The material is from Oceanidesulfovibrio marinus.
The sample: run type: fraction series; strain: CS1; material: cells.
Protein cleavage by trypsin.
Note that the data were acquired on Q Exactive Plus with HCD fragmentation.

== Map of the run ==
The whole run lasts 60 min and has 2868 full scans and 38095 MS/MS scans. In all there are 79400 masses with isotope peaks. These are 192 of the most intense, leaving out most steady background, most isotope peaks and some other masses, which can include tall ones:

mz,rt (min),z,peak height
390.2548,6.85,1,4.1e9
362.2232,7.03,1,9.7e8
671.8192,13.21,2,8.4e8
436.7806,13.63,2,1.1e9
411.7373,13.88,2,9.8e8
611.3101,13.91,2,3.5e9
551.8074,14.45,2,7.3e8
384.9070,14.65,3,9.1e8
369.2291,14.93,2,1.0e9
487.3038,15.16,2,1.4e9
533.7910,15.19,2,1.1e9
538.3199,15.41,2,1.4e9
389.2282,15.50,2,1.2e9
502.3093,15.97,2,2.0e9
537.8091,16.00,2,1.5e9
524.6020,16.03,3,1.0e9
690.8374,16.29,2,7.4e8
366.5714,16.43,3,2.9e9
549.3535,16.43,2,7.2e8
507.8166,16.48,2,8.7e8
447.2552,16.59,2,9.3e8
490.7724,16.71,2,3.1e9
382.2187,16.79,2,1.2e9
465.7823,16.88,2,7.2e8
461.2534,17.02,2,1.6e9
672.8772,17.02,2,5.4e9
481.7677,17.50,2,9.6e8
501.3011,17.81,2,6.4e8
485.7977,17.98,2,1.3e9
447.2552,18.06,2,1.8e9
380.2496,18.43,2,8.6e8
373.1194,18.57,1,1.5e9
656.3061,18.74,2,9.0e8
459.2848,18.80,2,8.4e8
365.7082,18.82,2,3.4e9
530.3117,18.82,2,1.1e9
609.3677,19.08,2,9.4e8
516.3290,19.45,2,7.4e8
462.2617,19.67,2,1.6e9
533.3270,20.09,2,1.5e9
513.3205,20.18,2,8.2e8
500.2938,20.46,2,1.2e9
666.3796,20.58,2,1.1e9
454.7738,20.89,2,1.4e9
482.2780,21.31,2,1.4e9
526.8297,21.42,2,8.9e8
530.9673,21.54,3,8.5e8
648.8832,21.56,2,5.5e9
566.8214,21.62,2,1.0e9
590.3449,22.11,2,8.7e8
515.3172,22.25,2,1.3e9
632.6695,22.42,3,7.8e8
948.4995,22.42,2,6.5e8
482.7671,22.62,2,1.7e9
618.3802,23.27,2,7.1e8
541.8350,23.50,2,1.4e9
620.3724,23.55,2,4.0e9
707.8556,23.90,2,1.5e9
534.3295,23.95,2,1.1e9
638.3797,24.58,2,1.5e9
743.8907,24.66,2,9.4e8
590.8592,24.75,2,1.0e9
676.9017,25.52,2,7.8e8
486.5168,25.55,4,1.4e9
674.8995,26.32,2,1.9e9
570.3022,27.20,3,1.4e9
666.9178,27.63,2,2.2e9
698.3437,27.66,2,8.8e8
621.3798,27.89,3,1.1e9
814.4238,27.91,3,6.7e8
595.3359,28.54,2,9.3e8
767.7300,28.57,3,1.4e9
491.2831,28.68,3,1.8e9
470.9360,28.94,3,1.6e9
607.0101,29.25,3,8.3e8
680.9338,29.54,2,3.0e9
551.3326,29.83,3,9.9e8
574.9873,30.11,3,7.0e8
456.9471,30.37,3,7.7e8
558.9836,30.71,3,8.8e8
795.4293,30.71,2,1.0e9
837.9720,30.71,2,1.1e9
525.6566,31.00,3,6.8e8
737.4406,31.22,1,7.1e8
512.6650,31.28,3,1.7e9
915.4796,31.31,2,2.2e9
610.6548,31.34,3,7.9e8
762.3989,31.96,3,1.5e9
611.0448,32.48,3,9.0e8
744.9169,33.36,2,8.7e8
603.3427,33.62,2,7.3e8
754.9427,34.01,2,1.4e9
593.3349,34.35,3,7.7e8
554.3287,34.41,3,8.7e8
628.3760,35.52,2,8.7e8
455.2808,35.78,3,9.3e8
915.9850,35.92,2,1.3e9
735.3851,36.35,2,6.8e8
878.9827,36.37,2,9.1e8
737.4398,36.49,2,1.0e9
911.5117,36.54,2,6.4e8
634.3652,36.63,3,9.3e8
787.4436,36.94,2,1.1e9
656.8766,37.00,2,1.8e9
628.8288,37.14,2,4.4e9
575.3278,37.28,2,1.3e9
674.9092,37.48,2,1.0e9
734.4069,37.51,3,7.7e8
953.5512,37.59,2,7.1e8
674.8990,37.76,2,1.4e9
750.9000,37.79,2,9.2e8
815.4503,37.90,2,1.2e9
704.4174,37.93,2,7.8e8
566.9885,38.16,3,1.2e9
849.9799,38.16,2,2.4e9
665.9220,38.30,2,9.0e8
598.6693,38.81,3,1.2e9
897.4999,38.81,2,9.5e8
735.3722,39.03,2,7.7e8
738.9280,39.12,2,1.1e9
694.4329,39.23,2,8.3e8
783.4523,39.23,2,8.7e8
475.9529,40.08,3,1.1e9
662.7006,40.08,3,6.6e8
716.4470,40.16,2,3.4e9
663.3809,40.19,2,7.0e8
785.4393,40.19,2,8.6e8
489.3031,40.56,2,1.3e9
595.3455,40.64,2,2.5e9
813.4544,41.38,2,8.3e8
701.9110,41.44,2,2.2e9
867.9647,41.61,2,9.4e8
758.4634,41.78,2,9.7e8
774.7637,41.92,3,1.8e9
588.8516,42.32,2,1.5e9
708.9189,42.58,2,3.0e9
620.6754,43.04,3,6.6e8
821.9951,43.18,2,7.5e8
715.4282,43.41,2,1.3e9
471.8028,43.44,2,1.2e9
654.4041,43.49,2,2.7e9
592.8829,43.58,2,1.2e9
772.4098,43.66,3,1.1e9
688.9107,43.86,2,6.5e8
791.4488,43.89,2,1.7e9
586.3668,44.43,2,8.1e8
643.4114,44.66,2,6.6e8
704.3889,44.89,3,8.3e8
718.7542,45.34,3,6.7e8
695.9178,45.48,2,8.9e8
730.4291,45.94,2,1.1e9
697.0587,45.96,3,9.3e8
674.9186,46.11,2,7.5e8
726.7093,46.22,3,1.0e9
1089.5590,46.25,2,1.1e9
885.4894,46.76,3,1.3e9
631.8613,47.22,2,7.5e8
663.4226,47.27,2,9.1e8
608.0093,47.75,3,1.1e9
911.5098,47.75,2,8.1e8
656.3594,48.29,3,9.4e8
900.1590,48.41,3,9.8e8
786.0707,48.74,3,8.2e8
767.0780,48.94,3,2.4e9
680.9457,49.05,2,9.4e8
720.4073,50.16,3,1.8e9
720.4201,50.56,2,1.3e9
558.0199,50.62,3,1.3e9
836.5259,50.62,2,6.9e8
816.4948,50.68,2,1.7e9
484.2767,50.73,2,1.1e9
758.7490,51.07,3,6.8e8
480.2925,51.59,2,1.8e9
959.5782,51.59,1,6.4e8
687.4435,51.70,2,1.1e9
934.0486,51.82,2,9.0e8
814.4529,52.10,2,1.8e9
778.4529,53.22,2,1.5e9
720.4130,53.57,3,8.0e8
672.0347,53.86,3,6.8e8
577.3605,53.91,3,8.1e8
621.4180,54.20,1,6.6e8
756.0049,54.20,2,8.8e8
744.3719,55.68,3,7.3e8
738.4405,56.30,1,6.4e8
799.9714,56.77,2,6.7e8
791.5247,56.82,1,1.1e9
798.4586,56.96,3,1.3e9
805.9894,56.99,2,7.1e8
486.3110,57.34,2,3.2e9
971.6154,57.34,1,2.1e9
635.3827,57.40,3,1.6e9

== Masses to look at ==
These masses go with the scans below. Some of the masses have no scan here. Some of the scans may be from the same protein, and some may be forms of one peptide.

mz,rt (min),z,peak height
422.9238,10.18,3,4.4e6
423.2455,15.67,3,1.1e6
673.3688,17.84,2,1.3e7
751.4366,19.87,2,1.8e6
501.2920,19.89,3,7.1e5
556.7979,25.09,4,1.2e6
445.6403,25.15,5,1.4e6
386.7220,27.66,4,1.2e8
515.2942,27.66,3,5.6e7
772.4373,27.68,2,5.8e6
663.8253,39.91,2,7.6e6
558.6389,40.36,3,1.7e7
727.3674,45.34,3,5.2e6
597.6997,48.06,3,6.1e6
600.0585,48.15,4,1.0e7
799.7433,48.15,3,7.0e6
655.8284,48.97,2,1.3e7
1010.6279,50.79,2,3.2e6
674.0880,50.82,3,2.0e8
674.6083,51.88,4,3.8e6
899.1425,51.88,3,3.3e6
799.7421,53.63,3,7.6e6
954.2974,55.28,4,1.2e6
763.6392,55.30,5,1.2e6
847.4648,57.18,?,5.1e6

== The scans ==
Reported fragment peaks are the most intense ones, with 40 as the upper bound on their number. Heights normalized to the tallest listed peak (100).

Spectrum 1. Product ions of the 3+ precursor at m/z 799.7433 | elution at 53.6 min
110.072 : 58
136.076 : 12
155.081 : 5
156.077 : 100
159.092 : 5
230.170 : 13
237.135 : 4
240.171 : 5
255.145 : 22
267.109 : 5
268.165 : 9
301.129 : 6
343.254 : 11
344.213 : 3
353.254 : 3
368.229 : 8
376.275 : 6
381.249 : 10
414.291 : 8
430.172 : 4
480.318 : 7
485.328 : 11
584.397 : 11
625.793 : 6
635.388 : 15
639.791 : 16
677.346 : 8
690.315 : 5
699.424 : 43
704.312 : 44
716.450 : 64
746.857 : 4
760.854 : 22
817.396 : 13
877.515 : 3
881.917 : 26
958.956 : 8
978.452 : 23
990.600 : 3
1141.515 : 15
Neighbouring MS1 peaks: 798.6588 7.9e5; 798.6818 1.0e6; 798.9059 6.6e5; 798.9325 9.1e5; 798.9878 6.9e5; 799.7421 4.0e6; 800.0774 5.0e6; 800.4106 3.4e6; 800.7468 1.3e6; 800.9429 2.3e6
Possible sequences: {"(tmt)-NFGEWDYHEILEPGILVH": "firm, 99%"}
Protein: Dissimilatory-type sulfite reductase subunit beta (dsrB, A0A6P1ZKV4)
Ion assignments:
  156.077 y(1) +H
  255.145 y(2) +V
  368.229 y(3) +L
  635.388 y(6) +PGI
  877.515 y(8) +LE
  990.600 y(9) +I
  344.213 b(1) +(tmt)-N
  677.346 b(4) +FGE
  978.452 b(6) +WD
  1141.515 b(7) +Y
  639.791 b(8)++ +H
  704.312 b(9)++ +E
  760.854 b(10)++ +I
  817.396 b(11)++ +L
  881.917 b(12)++ +E
  958.956 b(14)++ +PG
  237.135 y(2)-H2O
  155.081 int(PG)
  267.109 int(HE)
  268.165 int(PGI)
  301.129 int(YH)
  381.249 int(PGIL)
  430.172 int(YHE)
  480.318 int(PGILV)
  110.072 Imm-H
  136.076 Imm-Y
  159.092 Imm-W
  230.170 whole tag

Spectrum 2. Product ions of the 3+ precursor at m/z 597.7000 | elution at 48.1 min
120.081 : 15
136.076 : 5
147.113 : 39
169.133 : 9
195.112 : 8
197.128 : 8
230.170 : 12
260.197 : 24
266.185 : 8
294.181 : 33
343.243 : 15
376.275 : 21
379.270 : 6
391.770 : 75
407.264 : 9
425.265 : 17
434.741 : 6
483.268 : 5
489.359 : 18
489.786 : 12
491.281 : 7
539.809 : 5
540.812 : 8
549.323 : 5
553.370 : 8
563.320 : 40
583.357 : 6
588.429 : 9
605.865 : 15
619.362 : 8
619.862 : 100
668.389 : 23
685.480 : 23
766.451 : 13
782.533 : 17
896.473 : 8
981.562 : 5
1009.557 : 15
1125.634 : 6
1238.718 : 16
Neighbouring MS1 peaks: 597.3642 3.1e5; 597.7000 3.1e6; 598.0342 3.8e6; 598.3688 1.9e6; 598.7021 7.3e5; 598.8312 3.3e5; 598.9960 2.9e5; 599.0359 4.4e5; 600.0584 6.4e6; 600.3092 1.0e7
Possible sequences: {"K(tmt)FDEFLPPVIK(tmt)": "good, 90%", "(tmt)-KFDEFLPPVIK(tmt)": "speculative, 5%"}
Positional isomers that this scan does not fully resolve.
Protein: Dissimilatory-type sulfite reductase subunit beta (dsrB, A0A6P1ZKV4)
Ion assignments (best match):
  376.275 y(1) +K(tmt)
  489.359 y(2) +I
  588.429 y(3) +V
  685.480 y(4) +P
  343.243 y(4)++
  782.533 y(5) +P
  391.770 y(5)++
  896.473 b(5)
  1009.557 b(6) +L
  981.562 a(6)
  294.181 int(PPV)
  407.264 int(LPPV)
  120.081 Imm-F
  230.170 whole tag

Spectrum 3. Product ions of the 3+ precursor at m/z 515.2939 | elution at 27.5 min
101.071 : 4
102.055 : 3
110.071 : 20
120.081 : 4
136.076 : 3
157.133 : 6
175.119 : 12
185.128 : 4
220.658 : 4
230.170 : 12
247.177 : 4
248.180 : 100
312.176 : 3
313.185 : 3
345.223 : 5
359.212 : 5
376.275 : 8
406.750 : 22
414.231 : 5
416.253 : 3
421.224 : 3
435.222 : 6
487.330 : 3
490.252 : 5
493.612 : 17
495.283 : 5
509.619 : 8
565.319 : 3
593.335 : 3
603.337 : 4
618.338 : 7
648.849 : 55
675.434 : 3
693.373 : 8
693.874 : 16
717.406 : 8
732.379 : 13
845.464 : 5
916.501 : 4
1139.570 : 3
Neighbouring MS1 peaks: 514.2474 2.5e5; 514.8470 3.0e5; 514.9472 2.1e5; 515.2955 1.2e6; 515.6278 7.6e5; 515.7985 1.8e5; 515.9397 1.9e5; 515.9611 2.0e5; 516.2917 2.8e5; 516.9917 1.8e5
Possible sequences: {"(tmt)-EMLEIADK(tmt)H": "good, 90%"}
Protein: Dissimilatory-type sulfite reductase subunit beta (dsrB, A0A6P1ZKV4)
Ion assignments:
  406.750 y(5)++
  593.335 y(8)++ +MLE
  359.212 b(1) +(tmt)-E
  490.252 b(2) +M
  603.337 b(3) +L
  732.379 b(4) +E
  845.464 b(5) +I
  916.501 b(6) +A
  509.619 precursor-NH3+++
  102.055 Imm-E
  110.071 Imm-H
  230.170 whole tag

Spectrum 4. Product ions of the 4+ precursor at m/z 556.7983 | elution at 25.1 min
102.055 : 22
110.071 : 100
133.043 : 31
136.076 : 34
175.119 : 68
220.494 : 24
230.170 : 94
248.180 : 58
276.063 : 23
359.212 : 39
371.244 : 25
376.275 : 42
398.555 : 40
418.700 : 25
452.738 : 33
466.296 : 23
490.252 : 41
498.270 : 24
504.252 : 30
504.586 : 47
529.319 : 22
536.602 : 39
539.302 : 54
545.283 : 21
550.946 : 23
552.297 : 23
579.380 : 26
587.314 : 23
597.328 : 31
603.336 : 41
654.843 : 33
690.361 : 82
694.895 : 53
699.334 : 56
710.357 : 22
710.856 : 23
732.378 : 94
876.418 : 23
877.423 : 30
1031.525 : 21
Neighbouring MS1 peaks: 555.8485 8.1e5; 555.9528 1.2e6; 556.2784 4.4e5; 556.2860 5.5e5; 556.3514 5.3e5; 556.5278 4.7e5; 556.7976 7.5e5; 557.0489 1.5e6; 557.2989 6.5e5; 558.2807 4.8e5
Against scan 3, this peptide measures about 680.30 Da heavier. Recurring here: scan 3's b(1), b(2), b(3) and b(4).
Possible sequences: {"(tmt)-EMLEIADK(tmt)HC(cam)GGHLR": "firm, 99%"}
Protein: Dissimilatory-type sulfite reductase subunit beta (dsrB, A0A6P1ZKV4)
Ion assignments:
  175.119 y(1) +R
  539.302 y(5)
  699.334 y(6) +C(cam)
  418.700 y(7)++ +H
  597.328 y(8)++ +K(tmt)
  398.555 y(8)+++
  654.843 y(9)++ +D
  690.361 y(10)++ +A
  498.270 y(11)+++ +I
  359.212 b(1) +(tmt)-E
  490.252 b(2) +M
  603.336 b(3) +L
  732.378 b(4) +E
  1031.525 b(7) +IAD
  694.895 b(8)++ +K(tmt)
  552.297 precursor-H2O++++
  102.055 Imm-E
  110.071 Imm-H
  133.043 Imm-C(cam)
  230.170 whole tag

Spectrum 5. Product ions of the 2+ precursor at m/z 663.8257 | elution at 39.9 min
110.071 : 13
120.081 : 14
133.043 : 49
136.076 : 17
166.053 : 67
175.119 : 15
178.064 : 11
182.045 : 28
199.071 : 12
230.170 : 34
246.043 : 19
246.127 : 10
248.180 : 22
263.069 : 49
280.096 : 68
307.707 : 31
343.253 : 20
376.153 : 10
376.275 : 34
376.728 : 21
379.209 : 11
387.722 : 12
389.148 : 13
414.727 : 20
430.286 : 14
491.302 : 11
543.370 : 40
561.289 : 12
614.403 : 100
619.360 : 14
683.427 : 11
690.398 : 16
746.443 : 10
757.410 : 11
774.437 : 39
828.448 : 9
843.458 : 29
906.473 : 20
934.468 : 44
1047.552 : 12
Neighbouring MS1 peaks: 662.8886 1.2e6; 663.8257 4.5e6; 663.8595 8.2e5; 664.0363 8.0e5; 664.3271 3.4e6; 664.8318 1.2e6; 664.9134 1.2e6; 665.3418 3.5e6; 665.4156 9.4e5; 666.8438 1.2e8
Possible sequences: {"(tmt)-ISLAC(cam)C(cam)LNM(ox)": "firm, 99%"}
Protein: Dissimilatory-type sulfite reductase subunit beta (dsrB, A0A6P1ZKV4)
Ion assignments:
  166.053 y(1) +M(ox)
  280.096 y(2) +N
  343.253 b(1) +(tmt)-I
  430.286 b(2) +S
  543.370 b(3) +L
  614.403 b(4) +A
  774.437 b(5) +C(cam)
  934.468 b(6) +C(cam)
  1047.552 b(7) +L
  263.069 y(2)-NH3
  376.153 y(3)-NH3
  746.443 a(5)
  906.473 a(6)
  133.043 Imm-C(cam)
  230.170 whole tag

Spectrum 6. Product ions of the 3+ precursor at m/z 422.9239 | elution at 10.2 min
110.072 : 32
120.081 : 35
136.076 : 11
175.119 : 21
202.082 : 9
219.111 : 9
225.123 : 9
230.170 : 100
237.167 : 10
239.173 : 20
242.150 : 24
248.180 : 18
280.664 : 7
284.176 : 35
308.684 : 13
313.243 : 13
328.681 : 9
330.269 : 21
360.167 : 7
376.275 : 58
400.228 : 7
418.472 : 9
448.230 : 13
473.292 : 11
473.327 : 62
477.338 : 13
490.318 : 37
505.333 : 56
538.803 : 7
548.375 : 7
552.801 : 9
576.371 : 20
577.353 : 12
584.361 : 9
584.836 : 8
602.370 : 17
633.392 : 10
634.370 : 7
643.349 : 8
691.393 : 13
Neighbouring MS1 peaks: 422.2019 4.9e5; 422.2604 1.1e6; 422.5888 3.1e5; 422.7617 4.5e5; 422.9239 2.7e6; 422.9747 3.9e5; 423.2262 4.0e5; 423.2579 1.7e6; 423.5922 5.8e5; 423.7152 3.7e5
Possible sequences: {"K(tmt)FAGGSNK(tmt)": "fair, 70%", "(tmt)-KFAGGSNK(tmt)": "speculative, 20%"}
Positional isomers that this scan does not fully resolve.
Protein: Dissimilatory-type sulfite reductase subunit beta (dsrB, A0A6P1ZKV4)
Ion assignments (best match):
  376.275 y(1) +K(tmt)
  490.318 y(2) +N
  577.353 y(3) +S
  634.370 y(4) +G
  691.393 y(5) +G
  505.333 b(2) +K(tmt)F
  576.371 b(3) +A
  633.392 b(4) +G
  473.292 y(2)-NH3
  280.664 y(3)-NH3++
  308.684 b(4)-NH3++
  330.269 a(1)
  477.338 a(2)
  548.375 a(3)
  202.082 int(SN)
  219.111 int(FA)
  120.081 Imm-F
  230.170 whole tag

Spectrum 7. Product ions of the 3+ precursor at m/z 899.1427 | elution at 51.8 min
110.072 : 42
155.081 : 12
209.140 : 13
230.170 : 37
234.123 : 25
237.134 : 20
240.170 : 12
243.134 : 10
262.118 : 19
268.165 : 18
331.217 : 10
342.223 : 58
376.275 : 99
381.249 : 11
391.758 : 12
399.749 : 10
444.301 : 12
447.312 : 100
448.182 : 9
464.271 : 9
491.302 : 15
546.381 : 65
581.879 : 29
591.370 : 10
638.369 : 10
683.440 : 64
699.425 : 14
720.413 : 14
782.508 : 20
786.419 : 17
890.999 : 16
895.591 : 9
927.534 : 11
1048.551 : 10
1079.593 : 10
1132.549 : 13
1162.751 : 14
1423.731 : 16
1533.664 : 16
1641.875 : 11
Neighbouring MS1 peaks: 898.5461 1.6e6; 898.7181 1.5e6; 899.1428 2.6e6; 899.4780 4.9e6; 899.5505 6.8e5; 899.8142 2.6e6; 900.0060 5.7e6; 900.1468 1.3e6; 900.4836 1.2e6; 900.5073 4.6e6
Possible sequences: {"NFGEWDYHEILEPGILVHVAK(tmt)": "good, 90%"}
Protein: Dissimilatory-type sulfite reductase subunit beta (dsrB, A0A6P1ZKV4)
Ion assignments:
  376.275 y(1) +K(tmt)
  447.312 y(2) +A
  546.381 y(3) +V
  683.440 y(4) +H
  342.223 y(4)++
  782.508 y(5) +V
  391.758 y(5)++
  895.591 y(6) +L
  1162.751 y(9) +PGI
  581.879 y(9)++
  262.118 b(2) +NF
  448.182 b(4) +GE
  1533.664 b(12)
  234.123 a(2)
  155.081 int(PG)
  209.140 int(VH-CO)
  237.134 int(VH)
  243.134 int(EI)
  268.165 int(PGI)
  381.249 int(PGIL)
  110.072 Imm-H
  230.170 whole tag

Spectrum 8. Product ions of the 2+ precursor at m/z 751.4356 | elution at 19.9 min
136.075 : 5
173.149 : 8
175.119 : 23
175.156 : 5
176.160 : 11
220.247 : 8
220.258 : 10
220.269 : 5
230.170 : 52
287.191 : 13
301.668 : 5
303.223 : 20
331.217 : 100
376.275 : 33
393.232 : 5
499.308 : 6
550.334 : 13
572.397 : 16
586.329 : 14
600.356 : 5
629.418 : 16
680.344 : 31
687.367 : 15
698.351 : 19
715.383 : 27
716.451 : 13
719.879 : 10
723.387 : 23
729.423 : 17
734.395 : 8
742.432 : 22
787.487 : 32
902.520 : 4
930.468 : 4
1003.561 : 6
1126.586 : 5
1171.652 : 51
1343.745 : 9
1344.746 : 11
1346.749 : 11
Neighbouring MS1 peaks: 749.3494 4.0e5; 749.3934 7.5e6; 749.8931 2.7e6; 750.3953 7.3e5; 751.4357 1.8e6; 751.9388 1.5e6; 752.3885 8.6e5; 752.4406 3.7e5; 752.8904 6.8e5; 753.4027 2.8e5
Possible sequences: {"(tmt)-TPATDASGPVK(tmt)": "firm, 99%"}
Protein: Dissimilatory-type sulfite reductase subunit beta (dsrB, A0A6P1ZKV4)
Ion assignments:
  376.275 y(1) +K(tmt)
  572.397 y(3) +PV
  629.418 y(4) +G
  716.451 y(5) +S
  787.487 y(6) +A
  902.520 y(7) +D
  1003.561 y(8) +T
  1171.652 y(10) +PA
  586.329 y(10)++
  331.217 b(1) +(tmt)-T
  499.308 b(3) +PA
  600.356 b(4) +T
  715.383 b(5) +D
  930.468 b(8) +ASG
  1126.586 b(10) +PV
  303.223 a(1)
  742.432 precursor-H2O++
  230.170 whole tag

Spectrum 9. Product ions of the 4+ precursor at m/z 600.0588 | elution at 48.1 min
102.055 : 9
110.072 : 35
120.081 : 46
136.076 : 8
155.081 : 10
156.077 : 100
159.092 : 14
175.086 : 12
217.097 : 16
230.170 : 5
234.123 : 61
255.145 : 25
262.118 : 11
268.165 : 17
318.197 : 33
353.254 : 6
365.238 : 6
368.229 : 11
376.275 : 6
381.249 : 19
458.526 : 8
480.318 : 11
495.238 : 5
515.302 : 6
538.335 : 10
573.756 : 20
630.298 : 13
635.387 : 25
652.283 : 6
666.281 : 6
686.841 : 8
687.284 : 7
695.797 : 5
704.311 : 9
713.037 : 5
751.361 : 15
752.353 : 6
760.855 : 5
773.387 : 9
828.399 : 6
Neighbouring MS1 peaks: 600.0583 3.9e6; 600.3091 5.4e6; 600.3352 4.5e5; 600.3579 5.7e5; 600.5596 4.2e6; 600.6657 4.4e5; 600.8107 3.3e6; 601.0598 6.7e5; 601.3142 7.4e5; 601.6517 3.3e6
Same neutral mass as scan 1, at another charge, but 5 min earlier. The peaks in common include that scan's b(9)++, b(10)++, y(1), y(2), y(3) and y(6).
Possible sequences: {"(tmt)-NFGEWDYHEILEPGILVH": "good, 90%"}
Protein: Dissimilatory-type sulfite reductase subunit beta (dsrB, A0A6P1ZKV4)
Ion assignments:
  156.077 y(1) +H
  255.145 y(2) +V
  368.229 y(3) +L
  538.335 y(5) +GI
  635.387 y(6) +P
  318.197 y(6)++
  704.311 b(9)++
  760.855 b(10)++ +I
  695.797 b(9)-NH3++
  155.081 int(PG)
  268.165 int(PGI)
  381.249 int(PGIL)
  480.318 int(PGILV)
  102.055 Imm-E
  110.072 Imm-H
  120.081 Imm-F
  136.076 Imm-Y
  159.092 Imm-W
  230.170 whole tag

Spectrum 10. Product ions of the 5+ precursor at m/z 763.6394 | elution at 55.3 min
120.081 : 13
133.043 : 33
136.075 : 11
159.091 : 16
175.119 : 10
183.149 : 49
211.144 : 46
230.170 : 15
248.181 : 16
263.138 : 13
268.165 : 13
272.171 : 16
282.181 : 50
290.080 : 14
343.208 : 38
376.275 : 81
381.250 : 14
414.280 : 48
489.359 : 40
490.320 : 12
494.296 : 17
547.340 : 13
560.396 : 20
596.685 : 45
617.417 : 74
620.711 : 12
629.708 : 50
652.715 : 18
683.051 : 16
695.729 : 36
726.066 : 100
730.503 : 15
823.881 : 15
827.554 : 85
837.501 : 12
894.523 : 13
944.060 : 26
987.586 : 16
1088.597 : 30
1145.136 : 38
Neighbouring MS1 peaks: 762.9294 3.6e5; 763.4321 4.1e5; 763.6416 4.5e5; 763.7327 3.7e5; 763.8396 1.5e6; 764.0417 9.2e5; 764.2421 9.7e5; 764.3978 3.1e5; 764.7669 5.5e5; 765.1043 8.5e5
Possible sequences: {"(tmt)-K(tmt)PPIIDHSVLDNVC(cam)EIPLAVSAC(cam)PLGAIK(tmt)": "good, 90%"}
Protein: Dissimilatory-type sulfite reductase subunit beta (dsrB, A0A6P1ZKV4)
Ion assignments:
  376.275 y(1) +K(tmt)
  489.359 y(2) +I
  560.396 y(3) +A
  617.417 y(4) +G
  730.503 y(5) +L
  827.554 y(6) +P
  414.280 y(6)++
  987.586 y(7) +C(cam)
  494.296 y(7)++
  837.501 b(11)++
  894.523 b(12)++ +N
  596.685 b(12)+++
  944.060 b(13)++ +V
  629.708 b(13)+++
  683.051 b(14)+++ +C(cam)
  1088.597 b(15)++ +E
  726.066 b(15)+++
  1145.136 b(16)++ +I
  183.149 int(PI-CO)
  211.144 int(PI)
  268.165 int(PLG)
  282.181 int(PLA)
  290.080 int(C(cam)E)
  381.250 int(PLAV)
  133.043 Imm-C(cam)
  230.170 whole tag

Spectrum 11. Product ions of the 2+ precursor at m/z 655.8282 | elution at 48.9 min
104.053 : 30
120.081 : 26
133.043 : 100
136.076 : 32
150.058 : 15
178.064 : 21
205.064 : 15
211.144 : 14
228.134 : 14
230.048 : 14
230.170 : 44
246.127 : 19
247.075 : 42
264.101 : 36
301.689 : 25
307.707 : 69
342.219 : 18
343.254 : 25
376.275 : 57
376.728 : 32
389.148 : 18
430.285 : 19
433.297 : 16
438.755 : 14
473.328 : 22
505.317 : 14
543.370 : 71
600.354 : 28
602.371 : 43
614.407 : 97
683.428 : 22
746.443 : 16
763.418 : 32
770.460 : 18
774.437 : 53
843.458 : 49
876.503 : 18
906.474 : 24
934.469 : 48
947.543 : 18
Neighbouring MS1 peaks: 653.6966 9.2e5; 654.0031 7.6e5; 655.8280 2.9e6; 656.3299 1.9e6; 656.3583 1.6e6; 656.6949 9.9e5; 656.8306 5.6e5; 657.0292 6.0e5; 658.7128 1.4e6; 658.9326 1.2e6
Compared with scan 5, this peptide measures about 15.99 Da lighter. Recurring here: that scan's b(1), b(2), b(3), b(4), b(5) and b(6). Shifted by that mass: scan 5's y(1) to 150.058, y(2) to 264.101.
Possible sequences: {"(tmt)-ISLAC(cam)C(cam)LNM": "firm, 99%"}
Protein: Dissimilatory-type sulfite reductase subunit beta (dsrB, A0A6P1ZKV4)
Ion assignments:
  150.058 y(1) +M
  264.101 y(2) +N
  343.254 b(1) +(tmt)-I
  430.285 b(2) +S
  543.370 b(3) +L
  614.407 b(4) +A
  774.437 b(5) +C(cam)
  934.469 b(6) +C(cam)
  247.075 y(2)-NH3
  746.443 a(5)
  906.474 a(6)
  104.053 Imm-M
  133.043 Imm-C(cam)
  230.170 whole tag

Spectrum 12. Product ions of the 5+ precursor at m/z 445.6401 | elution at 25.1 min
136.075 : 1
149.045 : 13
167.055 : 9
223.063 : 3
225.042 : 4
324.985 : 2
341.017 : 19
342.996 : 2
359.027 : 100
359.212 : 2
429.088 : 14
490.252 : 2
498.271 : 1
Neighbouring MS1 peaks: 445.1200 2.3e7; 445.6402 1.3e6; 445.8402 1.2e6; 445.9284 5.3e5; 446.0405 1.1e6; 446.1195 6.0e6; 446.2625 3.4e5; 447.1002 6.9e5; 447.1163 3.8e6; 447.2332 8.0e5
Same neutral mass as scan 4, at another charge and at about the same time. The peaks in common include scan 4's b(1), b(2) and y(11)+++.
Possible sequences: {"(tmt)-EMLEIADK(tmt)HC(cam)GGHLR": "tentative, 60%"}
Protein: Dissimilatory-type sulfite reductase subunit beta (dsrB, A0A6P1ZKV4), if the peptide is right
Ion assignments:
  498.271 y(11)+++
  359.212 b(1) +(tmt)-E
  490.252 b(2) +M

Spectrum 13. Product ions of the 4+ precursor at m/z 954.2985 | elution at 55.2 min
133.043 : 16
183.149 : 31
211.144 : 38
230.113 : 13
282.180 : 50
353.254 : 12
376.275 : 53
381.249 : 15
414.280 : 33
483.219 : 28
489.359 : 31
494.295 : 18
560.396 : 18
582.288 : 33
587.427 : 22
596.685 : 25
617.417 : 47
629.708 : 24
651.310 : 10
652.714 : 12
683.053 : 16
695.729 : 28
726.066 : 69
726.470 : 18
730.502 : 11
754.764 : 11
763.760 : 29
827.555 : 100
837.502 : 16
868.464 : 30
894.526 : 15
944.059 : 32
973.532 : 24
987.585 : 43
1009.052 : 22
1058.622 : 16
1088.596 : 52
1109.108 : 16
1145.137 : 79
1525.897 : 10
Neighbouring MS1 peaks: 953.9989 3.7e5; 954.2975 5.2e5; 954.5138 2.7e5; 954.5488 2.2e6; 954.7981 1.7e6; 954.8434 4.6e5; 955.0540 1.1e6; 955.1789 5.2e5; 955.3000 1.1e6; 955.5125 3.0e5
Same neutral mass as scan 10, in a different charge state and at about the same time. Recurring here: scan 10's y(2), y(3), y(4), y(5), y(6), y(6)++, y(7) and y(7)++.
Possible sequences: {"(tmt)-K(tmt)PPIIDHSVLDNVC(cam)EIPLAVSAC(cam)PLGAIK(tmt)": "firm, 99%"}
Protein: Dissimilatory-type sulfite reductase subunit beta (dsrB, A0A6P1ZKV4)
Ion assignments:
  376.275 y(1) +K(tmt)
  489.359 y(2) +I
  560.396 y(3) +A
  617.417 y(4) +G
  730.502 y(5) +L
  827.555 y(6) +P
  414.280 y(6)++
  987.585 y(7) +C(cam)
  494.295 y(7)++
  1058.622 y(8) +A
  1525.897 y(13)
  587.427 b(1) +(tmt)-K(tmt)
  837.502 b(11)++
  894.526 b(12)++ +N
  596.685 b(12)+++
  944.059 b(13)++ +V
  629.708 b(13)+++
  683.053 b(14)+++ +C(cam)
  1088.596 b(15)++ +E
  726.066 b(15)+++
  1145.137 b(16)++ +I
  763.760 b(16)+++
  183.149 int(PI-CO)
  211.144 int(PI)
  282.180 int(PLA)
  381.249 int(PLAV)
  133.043 Imm-C(cam)

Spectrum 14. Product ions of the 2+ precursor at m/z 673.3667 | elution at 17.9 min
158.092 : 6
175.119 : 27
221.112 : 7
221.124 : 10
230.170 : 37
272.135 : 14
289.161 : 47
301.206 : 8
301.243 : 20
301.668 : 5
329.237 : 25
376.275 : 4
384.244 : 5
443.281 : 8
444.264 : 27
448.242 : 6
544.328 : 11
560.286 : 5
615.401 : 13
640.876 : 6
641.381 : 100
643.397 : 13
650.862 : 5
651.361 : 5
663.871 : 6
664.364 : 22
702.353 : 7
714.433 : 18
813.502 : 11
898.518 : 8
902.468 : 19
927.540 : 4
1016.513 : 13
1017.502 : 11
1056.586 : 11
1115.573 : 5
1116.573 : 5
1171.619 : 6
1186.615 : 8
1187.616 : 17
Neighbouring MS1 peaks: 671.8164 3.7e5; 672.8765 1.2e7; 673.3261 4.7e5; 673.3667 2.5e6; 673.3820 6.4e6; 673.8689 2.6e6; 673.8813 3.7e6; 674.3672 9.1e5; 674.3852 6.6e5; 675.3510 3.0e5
Possible sequences: {"(tmt)-VNTVAVNENR via the M+1 peak": "good, 90%"}
Protein: Dissimilatory-type sulfite reductase subunit beta (dsrB, A0A6P1ZKV4)
Ion assignments:
  175.119 y(1) +R
  289.161 y(2) +N
  702.353 y(6)
  902.468 y(8) +TV
  1016.513 y(9) +N
  329.237 b(1) +(tmt)-V
  443.281 b(2) +N
  544.328 b(3) +T
  643.397 b(4) +V
  714.433 b(5) +A
  813.502 b(6) +V
  927.540 b(7) +N
  1056.586 b(8) +E
  158.092 y(1)-NH3
  272.135 y(2)-NH3
  301.243 a(1)
  615.401 a(4)
  663.871 precursor-H2O++
  664.364 precursor-NH3++
  230.170 whole tag

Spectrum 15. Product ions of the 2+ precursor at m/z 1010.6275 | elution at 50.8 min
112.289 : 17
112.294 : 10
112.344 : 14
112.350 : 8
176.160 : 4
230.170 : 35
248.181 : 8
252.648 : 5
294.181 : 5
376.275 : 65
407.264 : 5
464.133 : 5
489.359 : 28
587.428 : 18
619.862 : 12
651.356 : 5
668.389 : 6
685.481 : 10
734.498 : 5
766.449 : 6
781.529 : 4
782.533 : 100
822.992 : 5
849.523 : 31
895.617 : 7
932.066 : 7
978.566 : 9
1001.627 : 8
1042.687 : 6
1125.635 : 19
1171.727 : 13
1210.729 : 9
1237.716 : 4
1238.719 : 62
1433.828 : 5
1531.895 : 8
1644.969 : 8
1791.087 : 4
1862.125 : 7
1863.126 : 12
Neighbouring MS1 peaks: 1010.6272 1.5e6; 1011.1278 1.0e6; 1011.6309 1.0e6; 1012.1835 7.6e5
Compared with scan 2, this peptide measures about 229.16 Da heavier. The peaks in common include scan 2's y(1), y(2), y(4) and y(5). Shifted by that mass: that scan's b(5) to 1125.635, b(6) to 1238.719.
Possible sequences: {"(tmt)-K(tmt)FDEFLPPVIK(tmt)": "firm, 99%"}
Protein: Dissimilatory-type sulfite reductase subunit beta (dsrB, A0A6P1ZKV4)
Ion assignments:
  376.275 y(1) +K(tmt)
  489.359 y(2) +I
  685.481 y(4) +PV
  782.533 y(5) +P
  895.617 y(6) +L
  1042.687 y(7) +F
  1171.727 y(8) +E
  1433.828 y(10) +FD
  587.428 b(1) +(tmt)-K(tmt)
  734.498 b(2) +F
  849.523 b(3) +D
  978.566 b(4) +E
  1125.635 b(5) +F
  1238.719 b(6) +L
  619.862 b(6)++
  668.389 b(7)++ +P
  1531.895 b(9) +PV
  766.449 b(9)++
  1644.969 b(10) +I
  822.992 b(10)++
  1210.729 a(6)
  1001.627 precursor-H2O++
  294.181 int(PPV)
  407.264 int(LPPV)
  230.170 whole tag

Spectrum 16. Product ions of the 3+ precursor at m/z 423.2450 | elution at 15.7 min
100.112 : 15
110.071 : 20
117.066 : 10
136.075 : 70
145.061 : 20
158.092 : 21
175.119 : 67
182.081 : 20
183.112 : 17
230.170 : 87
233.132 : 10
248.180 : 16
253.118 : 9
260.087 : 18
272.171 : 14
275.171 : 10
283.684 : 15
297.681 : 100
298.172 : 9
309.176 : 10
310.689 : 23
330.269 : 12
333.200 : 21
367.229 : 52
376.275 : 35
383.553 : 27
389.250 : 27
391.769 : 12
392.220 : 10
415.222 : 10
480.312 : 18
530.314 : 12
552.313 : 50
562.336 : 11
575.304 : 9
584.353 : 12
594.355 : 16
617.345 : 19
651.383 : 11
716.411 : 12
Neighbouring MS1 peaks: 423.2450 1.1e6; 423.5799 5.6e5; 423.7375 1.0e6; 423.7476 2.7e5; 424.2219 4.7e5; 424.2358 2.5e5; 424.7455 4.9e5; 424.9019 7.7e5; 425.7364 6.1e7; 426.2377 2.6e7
Possible sequences: {"SGDK(tmt)VYTIR": "firm, 99%"}
Protein: Dissimilatory-type sulfite reductase subunit beta (dsrB, A0A6P1ZKV4)
Ion assignments:
  175.119 y(1) +R
  389.250 y(3) +TI
  552.313 y(4) +Y
  651.383 y(5) +V
  562.336 y(7)++ +DK(tmt)
  145.061 b(2) +SG
  260.087 b(3) +D
  617.345 b(4) +K(tmt)
  309.176 b(4)++
  716.411 b(5) +V
  158.092 y(1)-NH3
  117.066 a(2)
  530.314 int(GDK(tmt))
  136.075 Imm-Y
  230.170 whole tag

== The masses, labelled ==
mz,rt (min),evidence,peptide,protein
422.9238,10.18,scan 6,K(tmt)FAGGSNK(tmt) (site uncertain),dsrB
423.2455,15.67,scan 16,SGDK(tmt)VYTIR,dsrB
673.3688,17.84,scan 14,(tmt)-VNTVAVNENR via the M+1 peak,dsrB
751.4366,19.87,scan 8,(tmt)-TPATDASGPVK(tmt),dsrB
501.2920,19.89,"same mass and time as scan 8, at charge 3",(tmt)-TPATDASGPVK(tmt),dsrB
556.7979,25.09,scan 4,(tmt)-EMLEIADK(tmt)HC(cam)GGHLR,dsrB
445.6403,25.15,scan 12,(tmt)-EMLEIADK(tmt)HC(cam)GGHLR (uncertain),"dsrB, if the peptide is right"
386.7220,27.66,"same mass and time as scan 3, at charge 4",(tmt)-EMLEIADK(tmt)H,dsrB
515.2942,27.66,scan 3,(tmt)-EMLEIADK(tmt)H,dsrB
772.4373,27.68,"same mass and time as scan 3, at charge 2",(tmt)-EMLEIADK(tmt)H,dsrB
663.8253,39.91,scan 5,(tmt)-ISLAC(cam)C(cam)LNM(ox),dsrB
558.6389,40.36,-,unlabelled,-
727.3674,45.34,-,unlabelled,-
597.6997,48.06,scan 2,K(tmt)FDEFLPPVIK(tmt) (site uncertain),dsrB
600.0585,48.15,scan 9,(tmt)-NFGEWDYHEILEPGILVH,dsrB
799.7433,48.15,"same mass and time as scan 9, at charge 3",(tmt)-NFGEWDYHEILEPGILVH,dsrB
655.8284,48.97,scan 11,(tmt)-ISLAC(cam)C(cam)LNM,dsrB
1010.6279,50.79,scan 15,(tmt)-K(tmt)FDEFLPPVIK(tmt),dsrB
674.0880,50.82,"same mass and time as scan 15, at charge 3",(tmt)-K(tmt)FDEFLPPVIK(tmt),dsrB
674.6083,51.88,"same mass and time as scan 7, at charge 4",NFGEWDYHEILEPGILVHVAK(tmt),dsrB
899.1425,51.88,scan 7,NFGEWDYHEILEPGILVHVAK(tmt),dsrB
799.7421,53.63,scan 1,(tmt)-NFGEWDYHEILEPGILVH,dsrB
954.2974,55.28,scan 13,(tmt)-K(tmt)PPIIDHSVLDNVC(cam)EIPLAVSAC(cam)PLGAIK(tmt),dsrB
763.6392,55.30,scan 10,(tmt)-K(tmt)PPIIDHSVLDNVC(cam)EIPLAVSAC(cam)PLGAIK(tmt),dsrB
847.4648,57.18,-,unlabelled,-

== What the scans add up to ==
- Scans 1, 2, 3, 4, 5, 6, 7, 8, 9, 10, 11, 13, 14, 15 and 16: 11 peptides of Dissimilatory-type sulfite reductase subunit beta (dsrB, A0A6P1ZKV4). These scans cover residues 25-35, 37-66, 80-94, 122-129, 153-163, 184-192, 209-237 and 248-257 of its 386 residues. Scan 12 may belong here too.